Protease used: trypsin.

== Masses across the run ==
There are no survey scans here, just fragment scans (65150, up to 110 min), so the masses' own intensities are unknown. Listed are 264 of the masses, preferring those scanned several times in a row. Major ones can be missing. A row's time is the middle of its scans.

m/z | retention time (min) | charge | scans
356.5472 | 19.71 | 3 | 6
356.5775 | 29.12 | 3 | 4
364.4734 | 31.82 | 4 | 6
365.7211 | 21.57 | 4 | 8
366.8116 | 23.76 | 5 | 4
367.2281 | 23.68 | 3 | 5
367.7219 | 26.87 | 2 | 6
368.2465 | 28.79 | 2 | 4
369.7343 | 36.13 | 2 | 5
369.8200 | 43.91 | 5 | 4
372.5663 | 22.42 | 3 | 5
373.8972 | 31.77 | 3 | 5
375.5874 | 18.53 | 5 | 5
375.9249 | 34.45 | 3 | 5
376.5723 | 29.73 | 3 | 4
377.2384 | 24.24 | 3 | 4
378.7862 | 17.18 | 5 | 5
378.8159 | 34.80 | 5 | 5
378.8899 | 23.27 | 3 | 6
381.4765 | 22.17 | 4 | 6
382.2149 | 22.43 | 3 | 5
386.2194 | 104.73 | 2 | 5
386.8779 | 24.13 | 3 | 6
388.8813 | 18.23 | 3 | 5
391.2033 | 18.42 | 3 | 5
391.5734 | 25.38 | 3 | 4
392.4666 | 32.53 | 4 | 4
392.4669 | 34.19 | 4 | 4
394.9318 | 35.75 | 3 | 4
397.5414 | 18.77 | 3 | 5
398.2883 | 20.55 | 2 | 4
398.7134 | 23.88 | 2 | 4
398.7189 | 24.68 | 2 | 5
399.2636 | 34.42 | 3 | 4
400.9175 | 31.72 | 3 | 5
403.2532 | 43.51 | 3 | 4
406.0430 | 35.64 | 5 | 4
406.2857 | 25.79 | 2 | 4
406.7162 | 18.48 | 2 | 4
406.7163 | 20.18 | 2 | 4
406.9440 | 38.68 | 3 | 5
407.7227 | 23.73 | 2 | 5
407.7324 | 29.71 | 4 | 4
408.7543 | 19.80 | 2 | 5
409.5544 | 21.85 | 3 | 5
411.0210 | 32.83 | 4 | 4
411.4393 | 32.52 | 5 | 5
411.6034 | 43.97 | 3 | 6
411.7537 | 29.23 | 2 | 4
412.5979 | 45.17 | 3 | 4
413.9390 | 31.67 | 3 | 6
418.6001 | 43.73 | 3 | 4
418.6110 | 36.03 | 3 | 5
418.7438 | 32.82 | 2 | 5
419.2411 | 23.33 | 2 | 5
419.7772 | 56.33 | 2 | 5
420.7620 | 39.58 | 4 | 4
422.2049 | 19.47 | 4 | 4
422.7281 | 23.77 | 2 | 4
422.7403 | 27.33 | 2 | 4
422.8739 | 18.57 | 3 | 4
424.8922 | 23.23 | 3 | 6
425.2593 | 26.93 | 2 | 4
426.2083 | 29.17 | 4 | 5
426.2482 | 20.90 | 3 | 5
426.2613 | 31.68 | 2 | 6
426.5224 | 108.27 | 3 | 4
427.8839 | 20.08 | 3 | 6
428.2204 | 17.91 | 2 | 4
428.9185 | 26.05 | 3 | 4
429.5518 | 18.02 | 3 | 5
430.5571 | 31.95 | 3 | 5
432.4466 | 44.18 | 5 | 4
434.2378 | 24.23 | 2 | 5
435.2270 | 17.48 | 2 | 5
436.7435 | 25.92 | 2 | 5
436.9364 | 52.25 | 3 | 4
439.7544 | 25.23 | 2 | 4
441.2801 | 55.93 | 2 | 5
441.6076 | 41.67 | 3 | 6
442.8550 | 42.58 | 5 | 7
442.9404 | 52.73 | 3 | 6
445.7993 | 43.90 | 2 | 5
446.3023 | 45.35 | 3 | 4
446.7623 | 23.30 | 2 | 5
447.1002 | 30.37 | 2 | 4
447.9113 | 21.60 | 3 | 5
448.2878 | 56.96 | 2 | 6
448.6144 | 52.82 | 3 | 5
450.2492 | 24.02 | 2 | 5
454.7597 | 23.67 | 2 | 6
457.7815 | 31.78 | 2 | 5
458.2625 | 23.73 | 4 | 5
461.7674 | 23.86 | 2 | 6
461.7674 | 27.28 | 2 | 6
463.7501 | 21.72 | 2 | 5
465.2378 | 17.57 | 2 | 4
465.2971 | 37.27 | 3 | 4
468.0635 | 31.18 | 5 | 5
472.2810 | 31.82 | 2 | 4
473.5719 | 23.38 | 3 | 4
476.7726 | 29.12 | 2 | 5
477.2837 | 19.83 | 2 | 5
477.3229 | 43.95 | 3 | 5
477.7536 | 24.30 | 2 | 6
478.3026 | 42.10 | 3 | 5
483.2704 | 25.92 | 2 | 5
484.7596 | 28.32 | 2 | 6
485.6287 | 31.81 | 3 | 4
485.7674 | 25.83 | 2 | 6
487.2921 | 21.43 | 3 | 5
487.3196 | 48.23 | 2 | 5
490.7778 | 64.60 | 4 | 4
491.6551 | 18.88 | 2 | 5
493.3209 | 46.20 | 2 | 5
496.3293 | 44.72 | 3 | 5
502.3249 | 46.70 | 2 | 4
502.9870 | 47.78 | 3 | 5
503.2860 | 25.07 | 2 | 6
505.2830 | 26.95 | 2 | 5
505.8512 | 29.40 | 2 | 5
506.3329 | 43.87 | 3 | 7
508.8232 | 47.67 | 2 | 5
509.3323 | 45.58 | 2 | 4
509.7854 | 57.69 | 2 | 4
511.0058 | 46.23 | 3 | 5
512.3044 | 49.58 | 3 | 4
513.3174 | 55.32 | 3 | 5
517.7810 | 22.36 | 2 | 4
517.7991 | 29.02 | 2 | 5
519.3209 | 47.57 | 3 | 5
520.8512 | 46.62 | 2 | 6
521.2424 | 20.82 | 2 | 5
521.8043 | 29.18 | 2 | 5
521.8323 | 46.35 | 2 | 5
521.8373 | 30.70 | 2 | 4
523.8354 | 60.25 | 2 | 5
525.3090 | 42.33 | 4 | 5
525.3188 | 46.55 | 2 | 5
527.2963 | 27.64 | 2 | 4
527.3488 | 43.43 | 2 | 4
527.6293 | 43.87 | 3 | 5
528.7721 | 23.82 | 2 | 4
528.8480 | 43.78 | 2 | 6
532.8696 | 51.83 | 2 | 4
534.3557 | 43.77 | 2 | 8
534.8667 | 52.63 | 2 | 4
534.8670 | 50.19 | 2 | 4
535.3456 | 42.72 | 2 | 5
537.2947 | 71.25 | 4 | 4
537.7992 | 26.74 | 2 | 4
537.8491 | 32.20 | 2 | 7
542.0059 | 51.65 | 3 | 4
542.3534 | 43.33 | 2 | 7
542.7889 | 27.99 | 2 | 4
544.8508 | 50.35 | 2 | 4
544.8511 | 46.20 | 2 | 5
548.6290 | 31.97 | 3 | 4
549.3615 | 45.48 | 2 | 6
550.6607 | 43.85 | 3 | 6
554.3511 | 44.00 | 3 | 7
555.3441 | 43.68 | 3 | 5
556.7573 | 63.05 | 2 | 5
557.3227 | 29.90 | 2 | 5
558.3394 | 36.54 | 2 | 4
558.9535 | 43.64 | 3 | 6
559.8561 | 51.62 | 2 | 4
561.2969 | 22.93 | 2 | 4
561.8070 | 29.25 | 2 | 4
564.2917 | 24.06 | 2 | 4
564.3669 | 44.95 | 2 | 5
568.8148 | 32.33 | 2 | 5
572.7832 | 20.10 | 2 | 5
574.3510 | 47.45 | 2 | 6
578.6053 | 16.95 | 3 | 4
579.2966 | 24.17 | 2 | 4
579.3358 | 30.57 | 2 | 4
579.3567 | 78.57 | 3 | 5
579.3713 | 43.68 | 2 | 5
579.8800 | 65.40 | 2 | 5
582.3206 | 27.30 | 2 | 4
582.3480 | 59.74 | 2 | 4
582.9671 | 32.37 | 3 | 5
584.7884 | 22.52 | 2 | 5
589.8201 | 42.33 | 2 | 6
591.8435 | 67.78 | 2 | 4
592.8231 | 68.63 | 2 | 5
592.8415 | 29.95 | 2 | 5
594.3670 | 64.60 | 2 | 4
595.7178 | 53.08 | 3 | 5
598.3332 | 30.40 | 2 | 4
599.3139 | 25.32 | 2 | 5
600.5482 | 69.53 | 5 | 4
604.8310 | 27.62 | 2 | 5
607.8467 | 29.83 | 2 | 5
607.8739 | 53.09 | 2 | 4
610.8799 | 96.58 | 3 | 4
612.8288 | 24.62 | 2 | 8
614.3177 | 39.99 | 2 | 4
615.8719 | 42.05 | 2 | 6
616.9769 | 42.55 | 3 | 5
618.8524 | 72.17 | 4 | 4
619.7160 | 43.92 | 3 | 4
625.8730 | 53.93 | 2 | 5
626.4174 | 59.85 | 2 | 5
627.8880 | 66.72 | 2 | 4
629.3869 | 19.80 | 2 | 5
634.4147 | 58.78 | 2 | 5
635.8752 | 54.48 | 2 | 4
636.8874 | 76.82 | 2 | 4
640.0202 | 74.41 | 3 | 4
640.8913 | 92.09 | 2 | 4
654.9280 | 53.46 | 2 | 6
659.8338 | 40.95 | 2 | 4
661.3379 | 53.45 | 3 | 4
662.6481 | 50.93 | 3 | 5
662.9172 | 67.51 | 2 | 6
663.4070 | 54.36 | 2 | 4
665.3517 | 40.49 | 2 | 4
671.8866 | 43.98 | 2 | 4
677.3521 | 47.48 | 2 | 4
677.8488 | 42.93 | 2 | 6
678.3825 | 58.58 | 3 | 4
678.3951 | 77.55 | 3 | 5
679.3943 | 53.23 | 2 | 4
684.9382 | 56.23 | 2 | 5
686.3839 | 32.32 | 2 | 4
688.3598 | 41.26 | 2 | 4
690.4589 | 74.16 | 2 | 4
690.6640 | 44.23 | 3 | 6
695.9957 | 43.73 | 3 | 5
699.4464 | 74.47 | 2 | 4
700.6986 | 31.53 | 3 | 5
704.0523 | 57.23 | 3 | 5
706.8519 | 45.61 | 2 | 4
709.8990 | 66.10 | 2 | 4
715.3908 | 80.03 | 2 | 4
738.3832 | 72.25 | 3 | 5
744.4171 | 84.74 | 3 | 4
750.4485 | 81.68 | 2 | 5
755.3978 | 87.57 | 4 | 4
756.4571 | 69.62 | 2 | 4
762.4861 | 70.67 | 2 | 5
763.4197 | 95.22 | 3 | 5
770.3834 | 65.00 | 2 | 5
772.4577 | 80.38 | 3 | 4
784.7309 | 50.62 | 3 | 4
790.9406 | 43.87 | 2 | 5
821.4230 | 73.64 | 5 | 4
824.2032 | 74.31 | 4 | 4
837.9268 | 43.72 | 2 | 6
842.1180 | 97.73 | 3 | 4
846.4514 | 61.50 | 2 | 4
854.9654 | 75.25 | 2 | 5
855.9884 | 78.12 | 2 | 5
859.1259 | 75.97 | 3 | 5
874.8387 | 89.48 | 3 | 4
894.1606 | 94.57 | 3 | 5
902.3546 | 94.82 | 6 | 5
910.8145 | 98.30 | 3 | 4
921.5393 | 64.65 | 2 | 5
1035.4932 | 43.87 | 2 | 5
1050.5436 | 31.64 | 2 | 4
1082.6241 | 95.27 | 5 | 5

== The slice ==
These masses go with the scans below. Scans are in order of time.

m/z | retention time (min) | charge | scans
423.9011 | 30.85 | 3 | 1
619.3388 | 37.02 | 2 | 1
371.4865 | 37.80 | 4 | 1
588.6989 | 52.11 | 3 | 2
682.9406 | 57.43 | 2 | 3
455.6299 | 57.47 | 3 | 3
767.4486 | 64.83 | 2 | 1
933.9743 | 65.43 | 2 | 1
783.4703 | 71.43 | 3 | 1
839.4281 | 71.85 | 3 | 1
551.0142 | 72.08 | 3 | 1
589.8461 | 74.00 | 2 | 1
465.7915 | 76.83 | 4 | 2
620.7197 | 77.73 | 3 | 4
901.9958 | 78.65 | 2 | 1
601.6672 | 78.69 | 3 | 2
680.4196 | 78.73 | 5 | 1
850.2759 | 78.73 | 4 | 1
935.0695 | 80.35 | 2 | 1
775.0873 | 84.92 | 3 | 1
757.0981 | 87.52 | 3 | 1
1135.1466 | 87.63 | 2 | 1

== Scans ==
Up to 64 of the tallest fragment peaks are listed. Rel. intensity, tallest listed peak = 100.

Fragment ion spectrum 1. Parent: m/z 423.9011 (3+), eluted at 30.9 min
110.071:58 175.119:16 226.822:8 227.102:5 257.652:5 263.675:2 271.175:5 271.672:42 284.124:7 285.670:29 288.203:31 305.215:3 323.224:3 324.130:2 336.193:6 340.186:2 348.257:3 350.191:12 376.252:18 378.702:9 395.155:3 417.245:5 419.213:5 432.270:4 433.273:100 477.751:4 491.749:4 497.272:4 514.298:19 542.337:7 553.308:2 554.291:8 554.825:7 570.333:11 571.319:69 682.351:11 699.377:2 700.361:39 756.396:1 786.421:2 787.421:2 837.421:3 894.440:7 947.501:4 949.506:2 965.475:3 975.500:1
Fragment ions: 433.273 is b2; 571.319 is y5; 110.071 is imm(H); 700.361 is y6; 288.203 is y2; 285.670 is b3^2; 514.298 is y4; 376.252 is b1; 175.119 is y1; 350.191 is b4^2; 570.333 is b3; 682.351 is y6-H2O; 378.702 is b5^2; 554.291 is y5-NH3; 284.124 is internal EGP; 894.440 is y8; 542.337 is a3; 257.652 is y4^2; 271.175 is y2-NH3; 227.102 is internal PE; 417.245 is y3; 419.213 is y7^2; 491.749 is b7^2; 497.272 is y4-NH3; 348.257 is a1; 837.421 is y7; 305.215 is intact tag; 699.377 is b4; 553.308 is y5-H2O; 324.130 is internal GHE; 340.186 is internal PEL; 756.396 is b5
Best candidate: [+304.2071]-AGHEGPELR
How sure: 0.99

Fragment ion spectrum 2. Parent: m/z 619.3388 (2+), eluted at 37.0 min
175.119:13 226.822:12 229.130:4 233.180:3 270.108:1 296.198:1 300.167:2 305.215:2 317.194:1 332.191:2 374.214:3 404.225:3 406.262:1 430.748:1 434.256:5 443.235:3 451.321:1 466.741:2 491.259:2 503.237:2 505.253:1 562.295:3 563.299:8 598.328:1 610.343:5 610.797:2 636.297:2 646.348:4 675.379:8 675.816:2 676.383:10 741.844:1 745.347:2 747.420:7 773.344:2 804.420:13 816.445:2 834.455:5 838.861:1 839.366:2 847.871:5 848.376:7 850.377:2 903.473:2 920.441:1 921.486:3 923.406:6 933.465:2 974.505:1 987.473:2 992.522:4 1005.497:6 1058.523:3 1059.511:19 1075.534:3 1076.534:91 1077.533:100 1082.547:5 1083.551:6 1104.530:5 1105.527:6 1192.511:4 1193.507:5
Fragment ions: 804.420 is y8; 175.119 is y1; 676.383 is b3; 675.379 is y7; 563.299 is b2; 747.420 is b4; 434.256 is b1; 834.455 is b5; 992.522 is b7; 229.130 is y2-NH3; 562.295 is y6; 921.486 is b6; 404.225 is y4; 903.473 is b6-H2O; 491.259 is y5; 305.215 is intact tag; 816.445 is b5-H2O; 300.167 is y3-NH3; 406.262 is a1; 974.505 is b7-H2O; 317.194 is y3
Best candidate: [+304.2071]-EELASSAAR
How sure: 0.99
Likely interfering peptide: [+304.2071]-SRDPGDSAEMMQAR, charge 3, m/z 618.96; its peaks: 374.214 is y3; 505.253 is y4; 636.297 is y5; 923.406 is y8; 1192.511 is y11

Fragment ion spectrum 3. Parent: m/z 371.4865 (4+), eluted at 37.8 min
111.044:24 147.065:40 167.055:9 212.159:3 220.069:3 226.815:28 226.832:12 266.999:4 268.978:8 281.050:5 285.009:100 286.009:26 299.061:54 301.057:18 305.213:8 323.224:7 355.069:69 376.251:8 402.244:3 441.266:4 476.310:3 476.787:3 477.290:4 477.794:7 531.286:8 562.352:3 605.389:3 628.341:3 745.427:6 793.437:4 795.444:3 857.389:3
Fragment ions: no assignments
Best candidate: unknown

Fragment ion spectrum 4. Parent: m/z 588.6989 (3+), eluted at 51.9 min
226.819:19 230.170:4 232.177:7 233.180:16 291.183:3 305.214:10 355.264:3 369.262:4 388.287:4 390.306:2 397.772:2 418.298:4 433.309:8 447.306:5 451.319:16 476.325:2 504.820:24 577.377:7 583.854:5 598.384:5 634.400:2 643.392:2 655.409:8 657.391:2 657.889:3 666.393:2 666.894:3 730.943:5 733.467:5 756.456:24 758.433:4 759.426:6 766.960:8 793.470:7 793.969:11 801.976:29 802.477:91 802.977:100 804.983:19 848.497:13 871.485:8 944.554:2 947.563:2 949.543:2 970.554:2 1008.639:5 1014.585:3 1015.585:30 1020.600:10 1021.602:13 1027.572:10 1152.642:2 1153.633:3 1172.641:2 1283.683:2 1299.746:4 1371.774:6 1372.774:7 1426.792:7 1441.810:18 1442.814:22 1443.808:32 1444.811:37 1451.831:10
Fragment ions: 504.820 is b4^2; 756.456 is y4; 451.319 is y1; 305.214 is intact tag; 1027.572 is y7; 871.485 is y5; 655.409 is y3; 433.309 is y1-H2O; 447.306 is b3^2; 1008.639 is b4; 598.384 is y2; 583.854 is b6^2; 369.262 is b1^2; 657.889 is b7^2 13C; 291.183 is y2-NH3^2; 397.772 is b2^2; 657.391 is b7^2; 970.554 is y6
Best candidate: [+304.2071]-K[+304.2071]GVDTGFK[+304.2071]
How sure: 0.99

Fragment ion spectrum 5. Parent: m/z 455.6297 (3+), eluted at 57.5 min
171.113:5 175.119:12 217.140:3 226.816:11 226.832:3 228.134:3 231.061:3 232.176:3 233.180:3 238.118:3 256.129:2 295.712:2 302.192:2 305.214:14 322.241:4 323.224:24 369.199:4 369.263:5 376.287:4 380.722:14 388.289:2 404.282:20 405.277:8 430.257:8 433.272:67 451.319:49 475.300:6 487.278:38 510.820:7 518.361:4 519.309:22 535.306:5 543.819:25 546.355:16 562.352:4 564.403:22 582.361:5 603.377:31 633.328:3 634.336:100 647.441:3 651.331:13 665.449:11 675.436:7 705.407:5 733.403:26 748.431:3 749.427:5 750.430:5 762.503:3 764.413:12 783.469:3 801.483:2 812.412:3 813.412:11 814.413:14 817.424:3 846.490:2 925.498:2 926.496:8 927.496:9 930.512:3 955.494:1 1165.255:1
Fragment ions: 433.272 is b1; 451.319 is y1; 603.377 is b3; 564.403 is y2; 546.355 is b2; 305.214 is intact tag; 665.449 is y3; 405.277 is a1; 518.361 is a2; 238.118 is internal GPT-H2O; 762.503 is y4; 783.469 is b5-H2O; 647.441 is y3-H2O; 801.483 is b5; 256.129 is internal GPT
Best candidate: [+304.2071]-QIGPTLK[+304.2071]
How sure: 0.99

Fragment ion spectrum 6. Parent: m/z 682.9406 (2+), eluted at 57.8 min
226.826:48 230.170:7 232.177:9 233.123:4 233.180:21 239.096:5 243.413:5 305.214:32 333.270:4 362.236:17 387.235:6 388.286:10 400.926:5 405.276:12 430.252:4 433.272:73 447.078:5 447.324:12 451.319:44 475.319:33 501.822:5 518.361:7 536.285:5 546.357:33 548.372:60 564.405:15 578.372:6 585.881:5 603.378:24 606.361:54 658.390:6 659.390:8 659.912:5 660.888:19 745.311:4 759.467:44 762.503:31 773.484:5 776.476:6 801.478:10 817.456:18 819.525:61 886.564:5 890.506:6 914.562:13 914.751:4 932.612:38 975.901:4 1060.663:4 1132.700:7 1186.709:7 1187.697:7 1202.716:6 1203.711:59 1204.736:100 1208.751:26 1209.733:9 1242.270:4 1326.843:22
Same neutral mass as scan 5, at another charge and at about the same time. Shared peaks include scan 5's b1, b2, b3, b5, y1, y2 and y4.
Fragment ions: 433.272 is b1; 819.525 is y5; 451.319 is y1; 932.612 is y6; 546.357 is b2; 305.214 is intact tag; 762.503 is y4; 603.378 is b3; 564.405 is y2; 914.562 is b6; 405.276 is a1; 801.478 is b5; 518.361 is a2; 886.564 is a6; 773.484 is a5
Best candidate: [+304.2071]-QIGPTLK[+304.2071]
How sure: 0.98

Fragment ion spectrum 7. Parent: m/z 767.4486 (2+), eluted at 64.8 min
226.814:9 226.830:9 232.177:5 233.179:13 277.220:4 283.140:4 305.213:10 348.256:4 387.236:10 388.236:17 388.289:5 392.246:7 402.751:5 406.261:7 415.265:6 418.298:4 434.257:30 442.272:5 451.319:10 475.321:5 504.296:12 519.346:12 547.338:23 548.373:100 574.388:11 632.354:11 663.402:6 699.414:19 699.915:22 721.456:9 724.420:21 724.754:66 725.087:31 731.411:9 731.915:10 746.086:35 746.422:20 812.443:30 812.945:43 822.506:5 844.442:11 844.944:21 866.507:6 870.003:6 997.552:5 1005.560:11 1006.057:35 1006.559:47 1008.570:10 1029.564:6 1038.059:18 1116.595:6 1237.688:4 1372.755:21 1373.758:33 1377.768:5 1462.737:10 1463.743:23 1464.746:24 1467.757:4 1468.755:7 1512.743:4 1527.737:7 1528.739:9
Fragment ions: 548.373 is a3; 305.213 is intact tag; 1116.595 is y12; 663.402 is b4; 1029.564 is y11; 418.298 is b1
Best candidate: [+304.2071]-LSASLATGGLSPR
How sure: 0.40

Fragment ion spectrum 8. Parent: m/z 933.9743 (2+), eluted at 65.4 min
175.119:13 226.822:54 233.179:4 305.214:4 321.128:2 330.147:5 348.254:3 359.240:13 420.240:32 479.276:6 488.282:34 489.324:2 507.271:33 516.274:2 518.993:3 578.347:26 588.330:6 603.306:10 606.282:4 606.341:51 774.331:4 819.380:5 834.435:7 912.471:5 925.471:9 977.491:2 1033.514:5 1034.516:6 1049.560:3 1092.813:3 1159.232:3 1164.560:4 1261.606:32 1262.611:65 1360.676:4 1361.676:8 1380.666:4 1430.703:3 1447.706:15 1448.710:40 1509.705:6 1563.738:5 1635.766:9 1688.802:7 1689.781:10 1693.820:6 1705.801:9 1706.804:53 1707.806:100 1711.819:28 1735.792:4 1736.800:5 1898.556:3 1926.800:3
Fragment ions: 606.341 is b3; 488.282 is y4; 507.271 is b2; 420.240 is b1; 1261.606 is y11; 578.347 is a3; 1447.706 is y13; 175.119 is y1; 359.240 is y3; 603.306 is y5; 834.435 is b5; 588.330 is b3-H2O; 479.276 is a2; 1034.516 is y9 13C; 1033.514 is y9; 330.147 is internal PMT; 819.380 is y7; 305.214 is intact tag; 1360.676 is y12; 1164.560 is y10
Best candidate: [+304.2071]-DSVPMTLSEDEIAR
How sure: 0.99

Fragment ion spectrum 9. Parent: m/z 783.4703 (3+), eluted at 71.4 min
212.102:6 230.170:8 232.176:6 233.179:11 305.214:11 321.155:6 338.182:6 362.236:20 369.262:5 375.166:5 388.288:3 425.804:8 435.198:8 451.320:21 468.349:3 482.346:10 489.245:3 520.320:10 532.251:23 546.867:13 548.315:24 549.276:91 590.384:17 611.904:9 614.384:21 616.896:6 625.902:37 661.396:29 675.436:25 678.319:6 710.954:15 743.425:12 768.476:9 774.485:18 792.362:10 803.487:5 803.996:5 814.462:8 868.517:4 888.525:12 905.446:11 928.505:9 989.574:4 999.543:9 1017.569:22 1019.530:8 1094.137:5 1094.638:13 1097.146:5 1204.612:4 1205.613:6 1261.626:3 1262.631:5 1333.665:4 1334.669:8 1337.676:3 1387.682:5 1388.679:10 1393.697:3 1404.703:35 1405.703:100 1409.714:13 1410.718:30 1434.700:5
Fragment ions: 625.902 is b6^2; 675.436 is b7^2; 451.320 is y1; 614.384 is y2; 590.384 is b5^2; 710.954 is b8^2; 546.867 is b4^2; 743.425 is y3; 305.214 is intact tag; 482.346 is b3^2; 999.543 is y6; 928.505 is y5; 814.462 is y4; 425.804 is b2^2; 616.896 is b6-H2O^2; 803.996 is b10^2 13C; 803.487 is b10^2; 369.262 is b1^2
Best candidate: [+304.2071]-K[+304.2071]LIESAVANAEYK[+304.2071]
How sure: 0.99
Likely interfering peptide: [+304.2071]-GWLLNEPNYR, charge 2, m/z 783.42; its peaks: 338.182 is y2; 548.315 is b2; 549.276 is y4; 661.396 is b3; 678.319 is y5; 774.485 is b4; 792.362 is y6; 888.525 is b5; 905.446 is y7; 1017.569 is b6; 1204.612 is y9

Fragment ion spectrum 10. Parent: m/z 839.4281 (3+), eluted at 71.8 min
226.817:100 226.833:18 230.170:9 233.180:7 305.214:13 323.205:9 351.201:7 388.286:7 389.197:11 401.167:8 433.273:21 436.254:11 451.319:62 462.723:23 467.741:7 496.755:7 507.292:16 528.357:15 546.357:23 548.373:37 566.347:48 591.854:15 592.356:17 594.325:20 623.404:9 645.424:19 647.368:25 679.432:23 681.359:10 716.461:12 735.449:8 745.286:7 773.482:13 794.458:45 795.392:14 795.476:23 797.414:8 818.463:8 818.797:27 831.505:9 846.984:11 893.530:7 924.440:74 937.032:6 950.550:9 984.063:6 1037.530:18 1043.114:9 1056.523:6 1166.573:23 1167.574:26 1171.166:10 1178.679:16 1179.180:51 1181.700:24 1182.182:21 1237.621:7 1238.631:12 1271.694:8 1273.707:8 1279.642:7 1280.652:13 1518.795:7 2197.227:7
Fragment ions: 924.440 is b6; 451.319 is y1; 566.347 is y2; 794.458 is y4; 1167.574 is b8 13C; 679.432 is y3; 1166.573 is b8; 594.325 is b3; 1037.530 is b7; 507.292 is b2; 795.392 is b5; 305.214 is intact tag; 436.254 is b1; 681.359 is b4; 950.550 is y6; 401.167 is internal IGDD; 1237.621 is y9; 893.530 is y5; 1279.642 is b9
Best candidate: [+304.2071]-MASSNEIEIGDDGVDLDK[+304.2071]
How sure: 0.99
Likely interfering peptide: [+304.2071]-QLVAGFQVEADK[+304.2071]ATK[+304.2071], charge 3, m/z 839.83; its peaks: 546.357 is b2; 623.404 is y3; 645.424 is b3; 716.461 is b4; 773.482 is b5

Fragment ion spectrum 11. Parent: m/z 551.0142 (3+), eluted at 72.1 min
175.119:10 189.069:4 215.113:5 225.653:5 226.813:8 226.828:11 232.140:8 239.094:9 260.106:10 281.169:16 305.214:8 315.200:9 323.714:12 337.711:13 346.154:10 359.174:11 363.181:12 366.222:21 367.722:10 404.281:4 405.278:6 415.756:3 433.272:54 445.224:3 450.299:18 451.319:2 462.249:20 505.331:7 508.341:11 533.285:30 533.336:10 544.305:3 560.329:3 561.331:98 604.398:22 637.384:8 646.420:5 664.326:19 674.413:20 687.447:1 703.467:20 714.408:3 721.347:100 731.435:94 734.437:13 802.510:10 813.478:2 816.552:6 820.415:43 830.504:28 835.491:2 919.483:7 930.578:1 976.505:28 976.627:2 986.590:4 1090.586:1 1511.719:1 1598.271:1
Fragment ions: 604.398 is b3; 703.467 is b4; 734.437 is y4; 508.341 is y2; 367.722 is y4^2; 305.214 is intact tag; 637.384 is y3; 505.331 is b2; 816.552 is b5; 451.319 is y1; 835.491 is y5
Best candidate: [+304.2071]-SLVVLTPEGK[+304.2071]
How sure: 0.90
Likely interfering peptide: [+304.2071]-QQIGVVGMAVMGR, charge 3, m/z 550.64; its peaks: 175.119 is y1; 232.140 is y2; 363.181 is y3; 462.249 is y4; 533.285 is y5; 561.331 is b2; 664.326 is y6; 674.413 is b3; 721.347 is y7; 731.435 is b4; 820.415 is y8; 830.504 is b5; 919.483 is y9; 976.505 is y10; 986.590 is b7

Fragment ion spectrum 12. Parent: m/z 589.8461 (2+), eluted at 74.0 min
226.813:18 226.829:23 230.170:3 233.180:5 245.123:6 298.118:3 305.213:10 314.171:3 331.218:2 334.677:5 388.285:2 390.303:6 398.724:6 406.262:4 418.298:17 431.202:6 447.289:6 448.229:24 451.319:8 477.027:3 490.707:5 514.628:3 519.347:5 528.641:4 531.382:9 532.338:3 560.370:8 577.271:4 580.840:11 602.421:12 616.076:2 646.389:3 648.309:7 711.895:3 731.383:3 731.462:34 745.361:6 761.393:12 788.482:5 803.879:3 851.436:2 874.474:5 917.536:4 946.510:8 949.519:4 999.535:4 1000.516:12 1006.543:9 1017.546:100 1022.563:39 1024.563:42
Fragment ions: 731.462 is b4; 448.229 is y3; 418.298 is b1; 602.421 is b3; 761.393 is y6; 580.840 is p-H2O^2; 305.213 is intact tag; 531.382 is b2; 648.309 is y5; 431.202 is y3-NH3; 390.303 is a1; 245.123 is y2-NH3; 577.271 is y4; 917.536 is b5; 314.171 is internal LAE
Best candidate: [+304.2071]-LLAEWSR
How sure: 0.99

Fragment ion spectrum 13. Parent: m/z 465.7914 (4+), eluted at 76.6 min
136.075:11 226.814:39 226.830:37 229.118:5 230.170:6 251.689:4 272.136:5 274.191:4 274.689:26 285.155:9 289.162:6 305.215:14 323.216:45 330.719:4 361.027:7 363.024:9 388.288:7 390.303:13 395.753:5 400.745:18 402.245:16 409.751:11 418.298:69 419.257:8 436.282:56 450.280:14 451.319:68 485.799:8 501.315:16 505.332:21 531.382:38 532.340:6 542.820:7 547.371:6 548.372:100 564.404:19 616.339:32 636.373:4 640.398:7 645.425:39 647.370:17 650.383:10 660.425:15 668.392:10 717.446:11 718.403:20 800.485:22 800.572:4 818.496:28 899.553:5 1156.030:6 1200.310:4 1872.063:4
Fragment ions: 548.372 is y2; 418.298 is b1; 451.319 is y1; 323.216 is y3^2; 645.425 is y3; 531.382 is b2; 818.496 is b5; 274.689 is y2^2; 800.485 is b5-H2O; 660.425 is b3; 305.215 is intact tag; 390.303 is a1; 717.446 is b4; 285.155 is internal VAN; 899.553 is b6-H2O
Best candidate: [+304.2071]-ILEGTVANLPPK[+304.2071]
How sure: 0.99
Likely interfering peptide: [+304.2071]-ISYIDVLNR, charge 3, m/z 466.28; its peaks: 289.162 is y2; 402.245 is y3; 501.315 is y4; 505.332 is b2; 616.339 is y5; 668.392 is b3

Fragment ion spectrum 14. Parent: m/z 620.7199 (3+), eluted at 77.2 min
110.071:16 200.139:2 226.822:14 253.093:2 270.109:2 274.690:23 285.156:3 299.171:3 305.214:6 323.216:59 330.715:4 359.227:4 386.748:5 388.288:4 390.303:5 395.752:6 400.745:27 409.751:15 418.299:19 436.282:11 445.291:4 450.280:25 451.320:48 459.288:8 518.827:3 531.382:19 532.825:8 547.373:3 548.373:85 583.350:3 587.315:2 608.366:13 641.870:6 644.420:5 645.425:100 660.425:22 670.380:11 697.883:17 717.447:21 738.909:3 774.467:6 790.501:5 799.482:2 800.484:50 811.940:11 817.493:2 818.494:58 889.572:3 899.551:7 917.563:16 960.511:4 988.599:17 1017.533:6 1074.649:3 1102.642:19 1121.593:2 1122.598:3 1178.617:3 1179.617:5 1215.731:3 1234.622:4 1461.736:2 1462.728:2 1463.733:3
The same neutral mass as scan 13, at another charge. Recurring here: that scan's b3, b4, b5, y1, y2, y2^2, y3 and y3^2.
Fragment ions: 645.425 is y3; 548.373 is y2; 323.216 is y3^2; 818.494 is b5; 800.484 is b5-H2O; 451.320 is y1; 274.690 is y2^2; 660.425 is b3; 717.447 is b4; 418.299 is b1; 531.382 is b2; 1102.642 is b8; 988.599 is b7; 917.563 is b6; 899.551 is b6-H2O; 305.214 is intact tag; 790.501 is a5; 390.303 is a1; 889.572 is a6; 1074.649 is a8; 1215.731 is b9; 285.156 is internal VAN; 299.171 is internal ANL
Best candidate: [+304.2071]-ILEGTVANLPPK[+304.2071]
How sure: 0.99

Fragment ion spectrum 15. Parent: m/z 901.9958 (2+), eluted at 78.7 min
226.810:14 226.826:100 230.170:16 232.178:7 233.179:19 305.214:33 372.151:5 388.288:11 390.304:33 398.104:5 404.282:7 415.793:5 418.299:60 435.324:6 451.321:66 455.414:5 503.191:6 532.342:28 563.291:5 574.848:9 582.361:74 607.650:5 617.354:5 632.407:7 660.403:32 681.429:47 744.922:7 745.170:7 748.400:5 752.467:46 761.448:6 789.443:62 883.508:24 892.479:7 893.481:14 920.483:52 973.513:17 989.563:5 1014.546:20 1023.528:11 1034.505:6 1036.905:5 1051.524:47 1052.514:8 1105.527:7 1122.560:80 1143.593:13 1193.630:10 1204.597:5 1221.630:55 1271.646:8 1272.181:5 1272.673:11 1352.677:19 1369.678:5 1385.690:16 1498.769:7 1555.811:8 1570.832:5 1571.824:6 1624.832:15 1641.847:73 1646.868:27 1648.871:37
Fragment ions: 1122.560 is b7; 582.361 is y2; 451.321 is y1; 789.443 is b4; 418.299 is b1; 1221.630 is b8; 920.483 is b5; 1051.524 is b6; 681.429 is y3; 752.467 is y4; 305.214 is intact tag; 390.304 is a1; 660.403 is b3; 532.342 is b2; 883.508 is y5; 1014.546 is y6; 1352.677 is b9; 1385.690 is y9; 893.481 is p-NH3^2; 1143.593 is y7; 1023.528 is a6; 1193.630 is a8; 1271.646 is y8; 1105.527 is b7-NH3; 632.407 is a3; 761.448 is a4; 1034.505 is b6-NH3; 503.191 is internal NQEM; 372.151 is internal NQE; 1204.597 is b8-NH3; 563.291 is y7-H2O^2
Best candidate: [+304.2071]-LNQEMMAVMK[+304.2071]
How sure: 0.99

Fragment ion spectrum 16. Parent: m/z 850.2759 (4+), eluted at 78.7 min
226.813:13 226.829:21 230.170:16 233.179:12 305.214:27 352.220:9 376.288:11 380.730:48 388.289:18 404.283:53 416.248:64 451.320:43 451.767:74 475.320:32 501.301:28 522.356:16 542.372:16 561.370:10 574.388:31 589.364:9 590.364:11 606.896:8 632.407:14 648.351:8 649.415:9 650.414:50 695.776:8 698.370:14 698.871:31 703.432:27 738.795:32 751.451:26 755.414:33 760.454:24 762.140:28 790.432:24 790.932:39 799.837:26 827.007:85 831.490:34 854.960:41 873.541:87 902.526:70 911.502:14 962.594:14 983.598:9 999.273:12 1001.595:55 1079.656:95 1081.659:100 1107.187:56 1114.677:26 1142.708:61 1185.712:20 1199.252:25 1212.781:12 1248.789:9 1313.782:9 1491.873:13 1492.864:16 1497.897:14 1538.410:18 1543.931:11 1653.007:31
Fragment ions: 873.541 is b13^2; 827.007 is y9^2; 902.526 is b7; 1142.708 is y13^2; 1107.187 is y12^2; 1001.595 is b8; 404.283 is b1; 451.320 is y1; 831.490 is b6; 475.320 is b2; 1653.007 is y9; 574.388 is b3; 762.140 is y13^3; 703.432 is b4; 305.214 is intact tag; 799.837 is y14^3; 1114.677 is b9; 1199.252 is y14^2; 760.454 is b5; 1185.712 is b10; 542.372 is y4^2; 1497.897 is y21^2; 632.407 is internal AGAK[+304.2071]; 1212.781 is y5; 376.288 is a1; 561.370 is internal GAK[+304.2071]; 1248.789 is y15^2; 1313.782 is b12; 695.776 is y10^3; 606.896 is y5^2
Best candidate: [+304.2071]-VAVEGAAVIAGAK[+304.2071]PTEIESLK[+304.2071]K[+304.2071]
How sure: 0.99

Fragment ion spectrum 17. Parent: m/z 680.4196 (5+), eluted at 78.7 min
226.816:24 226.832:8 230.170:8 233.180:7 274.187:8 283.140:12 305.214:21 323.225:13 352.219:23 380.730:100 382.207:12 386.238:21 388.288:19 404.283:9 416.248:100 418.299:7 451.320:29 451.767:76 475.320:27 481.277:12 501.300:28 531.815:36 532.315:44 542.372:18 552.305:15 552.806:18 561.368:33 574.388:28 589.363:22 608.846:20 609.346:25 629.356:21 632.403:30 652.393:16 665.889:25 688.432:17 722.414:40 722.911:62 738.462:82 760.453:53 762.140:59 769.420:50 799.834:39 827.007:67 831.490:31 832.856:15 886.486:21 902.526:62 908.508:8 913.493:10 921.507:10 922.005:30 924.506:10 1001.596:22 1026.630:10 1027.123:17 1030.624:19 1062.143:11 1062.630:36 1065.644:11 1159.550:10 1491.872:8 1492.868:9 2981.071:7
The same neutral mass as scan 16, at another charge and at about the same time. Recurring here: that scan's b6, b7, b8, y1, y4^2, y9^2, y13^3 and y14^3.
Fragment ions: 738.462 is y12^3; 827.007 is y9^2; 902.526 is b7; 762.140 is y13^3; 760.453 is b5; 799.834 is y14^3; 561.368 is internal GAK[+304.2071]; 831.490 is b6; 632.403 is internal AGAK[+304.2071]; 451.320 is y1; 574.388 is b3; 475.320 is b2; 1001.596 is b8; 305.214 is intact tag; 542.372 is y4^2; 832.856 is y15^3; 404.283 is b1
Best candidate: [+304.2071]-VAVEGAAVIAGAK[+304.2071]PTEIESLK[+304.2071]K[+304.2071]
How sure: 0.99

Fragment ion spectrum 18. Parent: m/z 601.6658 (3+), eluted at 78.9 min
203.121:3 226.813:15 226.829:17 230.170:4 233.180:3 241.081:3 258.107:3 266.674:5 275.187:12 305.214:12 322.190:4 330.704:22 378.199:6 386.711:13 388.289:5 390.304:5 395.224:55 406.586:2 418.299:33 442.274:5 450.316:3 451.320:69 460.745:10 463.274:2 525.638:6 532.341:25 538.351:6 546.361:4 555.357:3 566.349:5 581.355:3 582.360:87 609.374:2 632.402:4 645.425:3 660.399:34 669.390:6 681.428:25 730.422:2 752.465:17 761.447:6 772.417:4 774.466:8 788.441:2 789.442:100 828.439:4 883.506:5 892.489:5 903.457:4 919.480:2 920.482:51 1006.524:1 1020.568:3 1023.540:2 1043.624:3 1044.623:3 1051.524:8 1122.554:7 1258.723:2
The same neutral mass as scan 15, at another charge and at about the same time. The peaks in common include scan 15's b5, b6, b7, y1, y2, y3, y4 and y5.
Fragment ions: 789.442 is b4; 582.360 is y2; 451.320 is y1; 920.482 is b5; 660.399 is b3; 418.299 is b1; 681.428 is y3; 532.341 is b2; 752.465 is y4; 305.214 is intact tag; 1051.524 is b6; 1122.554 is b7; 761.447 is a4; 390.304 is a1; 892.489 is a5; 883.506 is y5; 772.417 is b4-NH3; 903.457 is b5-NH3; 632.402 is a3; 258.107 is internal QE
Best candidate: [+304.2071]-LNQEMMAVMK[+304.2071]
How sure: 0.99

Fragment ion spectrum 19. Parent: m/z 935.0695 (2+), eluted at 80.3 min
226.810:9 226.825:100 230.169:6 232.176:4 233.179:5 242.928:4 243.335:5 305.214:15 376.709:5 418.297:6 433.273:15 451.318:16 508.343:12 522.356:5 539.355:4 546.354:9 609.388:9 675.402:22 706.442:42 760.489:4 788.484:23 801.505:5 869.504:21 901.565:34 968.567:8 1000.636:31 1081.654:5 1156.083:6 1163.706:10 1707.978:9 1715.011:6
Fragment ions: 706.442 is y4; 901.565 is b5; 1000.636 is b6; 788.484 is b4; 675.402 is b3; 869.504 is y5; 451.318 is y1; 433.273 is b1; 305.214 is intact tag; 508.343 is y2; 1163.706 is b7; 609.388 is y3; 546.354 is b2; 968.567 is y6; 1081.654 is y7; 760.489 is a4
Best candidate: [+304.2071]-QIEILVYPTGK[+304.2071]
How sure: 0.99

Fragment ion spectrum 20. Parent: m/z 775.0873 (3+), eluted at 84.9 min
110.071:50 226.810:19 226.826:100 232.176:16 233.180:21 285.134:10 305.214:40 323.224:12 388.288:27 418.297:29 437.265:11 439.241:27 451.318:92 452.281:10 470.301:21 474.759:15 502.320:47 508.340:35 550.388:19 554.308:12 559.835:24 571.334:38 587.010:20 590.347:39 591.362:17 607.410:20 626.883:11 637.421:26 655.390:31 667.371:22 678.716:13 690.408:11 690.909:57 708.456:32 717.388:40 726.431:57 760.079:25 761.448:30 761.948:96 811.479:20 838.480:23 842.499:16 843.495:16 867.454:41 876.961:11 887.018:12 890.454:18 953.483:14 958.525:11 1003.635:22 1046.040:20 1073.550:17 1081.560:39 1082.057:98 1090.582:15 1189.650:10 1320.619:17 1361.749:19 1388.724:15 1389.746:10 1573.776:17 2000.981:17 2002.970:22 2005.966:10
Fragment ions: 502.320 is y5^2; 867.454 is y10^2; 305.214 is intact tag; 590.347 is b3; 571.334 is y4; 418.297 is b1; 559.835 is y6^2; 1003.635 is y5; 1361.749 is y8; 1320.619 is b8; 1073.550 is b6-NH3; 953.483 is y12^2; 554.308 is y4-NH3; 876.961 is b9^2
Best candidate: [+304.2071]-LGDWWQDDK[+304.2071]PWLR
How sure: 0.99

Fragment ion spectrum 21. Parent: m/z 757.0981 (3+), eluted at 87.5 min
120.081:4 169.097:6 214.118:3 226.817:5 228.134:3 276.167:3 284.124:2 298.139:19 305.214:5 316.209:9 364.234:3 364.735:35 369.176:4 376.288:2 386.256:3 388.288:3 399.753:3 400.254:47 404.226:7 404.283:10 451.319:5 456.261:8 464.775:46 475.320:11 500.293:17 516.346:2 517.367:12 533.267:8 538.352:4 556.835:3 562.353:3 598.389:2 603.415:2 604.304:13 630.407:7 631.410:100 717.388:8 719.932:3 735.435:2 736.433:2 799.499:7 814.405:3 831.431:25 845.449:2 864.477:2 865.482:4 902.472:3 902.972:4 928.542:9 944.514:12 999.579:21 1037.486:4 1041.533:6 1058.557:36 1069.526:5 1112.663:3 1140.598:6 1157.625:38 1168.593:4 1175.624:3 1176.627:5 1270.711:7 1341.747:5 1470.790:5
Fragment ions: 631.410 is b3; 1157.625 is y10; 1058.557 is y9; 831.431 is y7; 999.579 is b7; 298.139 is internal PAE; 604.304 is y5; 517.367 is b2; 944.514 is y8; 404.283 is b1; 928.542 is b6; 533.267 is y4; 717.388 is y6; 404.226 is y3; 799.499 is b5; 1270.711 is y11; 1140.598 is y10-NH3; 1041.533 is y9-NH3; 169.097 is internal PA; 1341.747 is y12; 1470.790 is y13; 305.214 is intact tag; 369.176 is internal PAEA; 228.134 is internal IN; 1112.663 is b8; 814.405 is y7-NH3; 214.118 is internal VN; 276.167 is y2; 376.288 is a1; 603.415 is a3
Best candidate: [+304.2071]-VINPAEAIVNLNLAEQTR
How sure: 0.99

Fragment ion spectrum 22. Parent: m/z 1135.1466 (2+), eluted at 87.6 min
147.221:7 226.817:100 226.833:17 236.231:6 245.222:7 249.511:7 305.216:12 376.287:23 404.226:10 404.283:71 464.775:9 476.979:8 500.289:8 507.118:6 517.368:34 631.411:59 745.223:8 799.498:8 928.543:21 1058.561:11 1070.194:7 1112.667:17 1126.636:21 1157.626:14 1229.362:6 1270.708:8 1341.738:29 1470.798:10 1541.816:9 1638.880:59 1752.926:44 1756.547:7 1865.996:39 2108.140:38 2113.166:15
Same neutral mass as scan 21, in a different charge state and at about the same time. Recurring here: that scan's b6, b8, y3, y9, y10, y11, y12 and y13.
Fragment ions: 404.283 is b1; 631.411 is b3; 1638.880 is y15; 1752.926 is y16; 1865.996 is y17; 517.368 is b2; 1341.738 is y12; 376.287 is a1; 928.543 is b6; 1126.636 is p-NH3^2; 1112.667 is b8; 1157.626 is y10; 305.216 is intact tag; 1058.561 is y9; 1470.798 is y13; 404.226 is y3; 1541.816 is y14; 799.498 is b5; 1270.708 is y11
Best candidate: [+304.2071]-VINPAEAIVNLNLAEQTR
How sure: 0.99

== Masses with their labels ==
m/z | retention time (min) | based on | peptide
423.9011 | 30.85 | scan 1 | [+304.2071]-AGHEGPELR
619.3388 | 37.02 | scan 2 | [+304.2071]-EELASSAAR
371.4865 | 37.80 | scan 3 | unlabelled
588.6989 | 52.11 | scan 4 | [+304.2071]-K[+304.2071]GVDTGFK[+304.2071]
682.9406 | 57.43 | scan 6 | [+304.2071]-QIGPTLK[+304.2071]
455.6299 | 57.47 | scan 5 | [+304.2071]-QIGPTLK[+304.2071]
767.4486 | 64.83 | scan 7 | [+304.2071]-LSASLATGGLSPR (only a guess)
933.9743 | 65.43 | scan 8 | [+304.2071]-DSVPMTLSEDEIAR
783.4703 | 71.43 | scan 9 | [+304.2071]-K[+304.2071]LIESAVANAEYK[+304.2071]
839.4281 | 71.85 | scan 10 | [+304.2071]-MASSNEIEIGDDGVDLDK[+304.2071]
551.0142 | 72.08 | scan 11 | [+304.2071]-SLVVLTPEGK[+304.2071]
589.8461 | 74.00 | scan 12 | [+304.2071]-LLAEWSR
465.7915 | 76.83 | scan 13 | [+304.2071]-ILEGTVANLPPK[+304.2071]
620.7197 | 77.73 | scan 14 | [+304.2071]-ILEGTVANLPPK[+304.2071]
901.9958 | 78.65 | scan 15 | [+304.2071]-LNQEMMAVMK[+304.2071]
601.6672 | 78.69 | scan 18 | [+304.2071]-LNQEMMAVMK[+304.2071]
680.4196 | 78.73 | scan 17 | [+304.2071]-VAVEGAAVIAGAK[+304.2071]PTEIESLK[+304.2071]K[+304.2071]
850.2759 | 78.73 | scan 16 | [+304.2071]-VAVEGAAVIAGAK[+304.2071]PTEIESLK[+304.2071]K[+304.2071]
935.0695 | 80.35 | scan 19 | [+304.2071]-QIEILVYPTGK[+304.2071]
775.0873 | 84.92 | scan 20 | [+304.2071]-LGDWWQDDK[+304.2071]PWLR
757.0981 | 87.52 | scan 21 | [+304.2071]-VINPAEAIVNLNLAEQTR
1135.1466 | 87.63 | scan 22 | [+304.2071]-VINPAEAIVNLNLAEQTR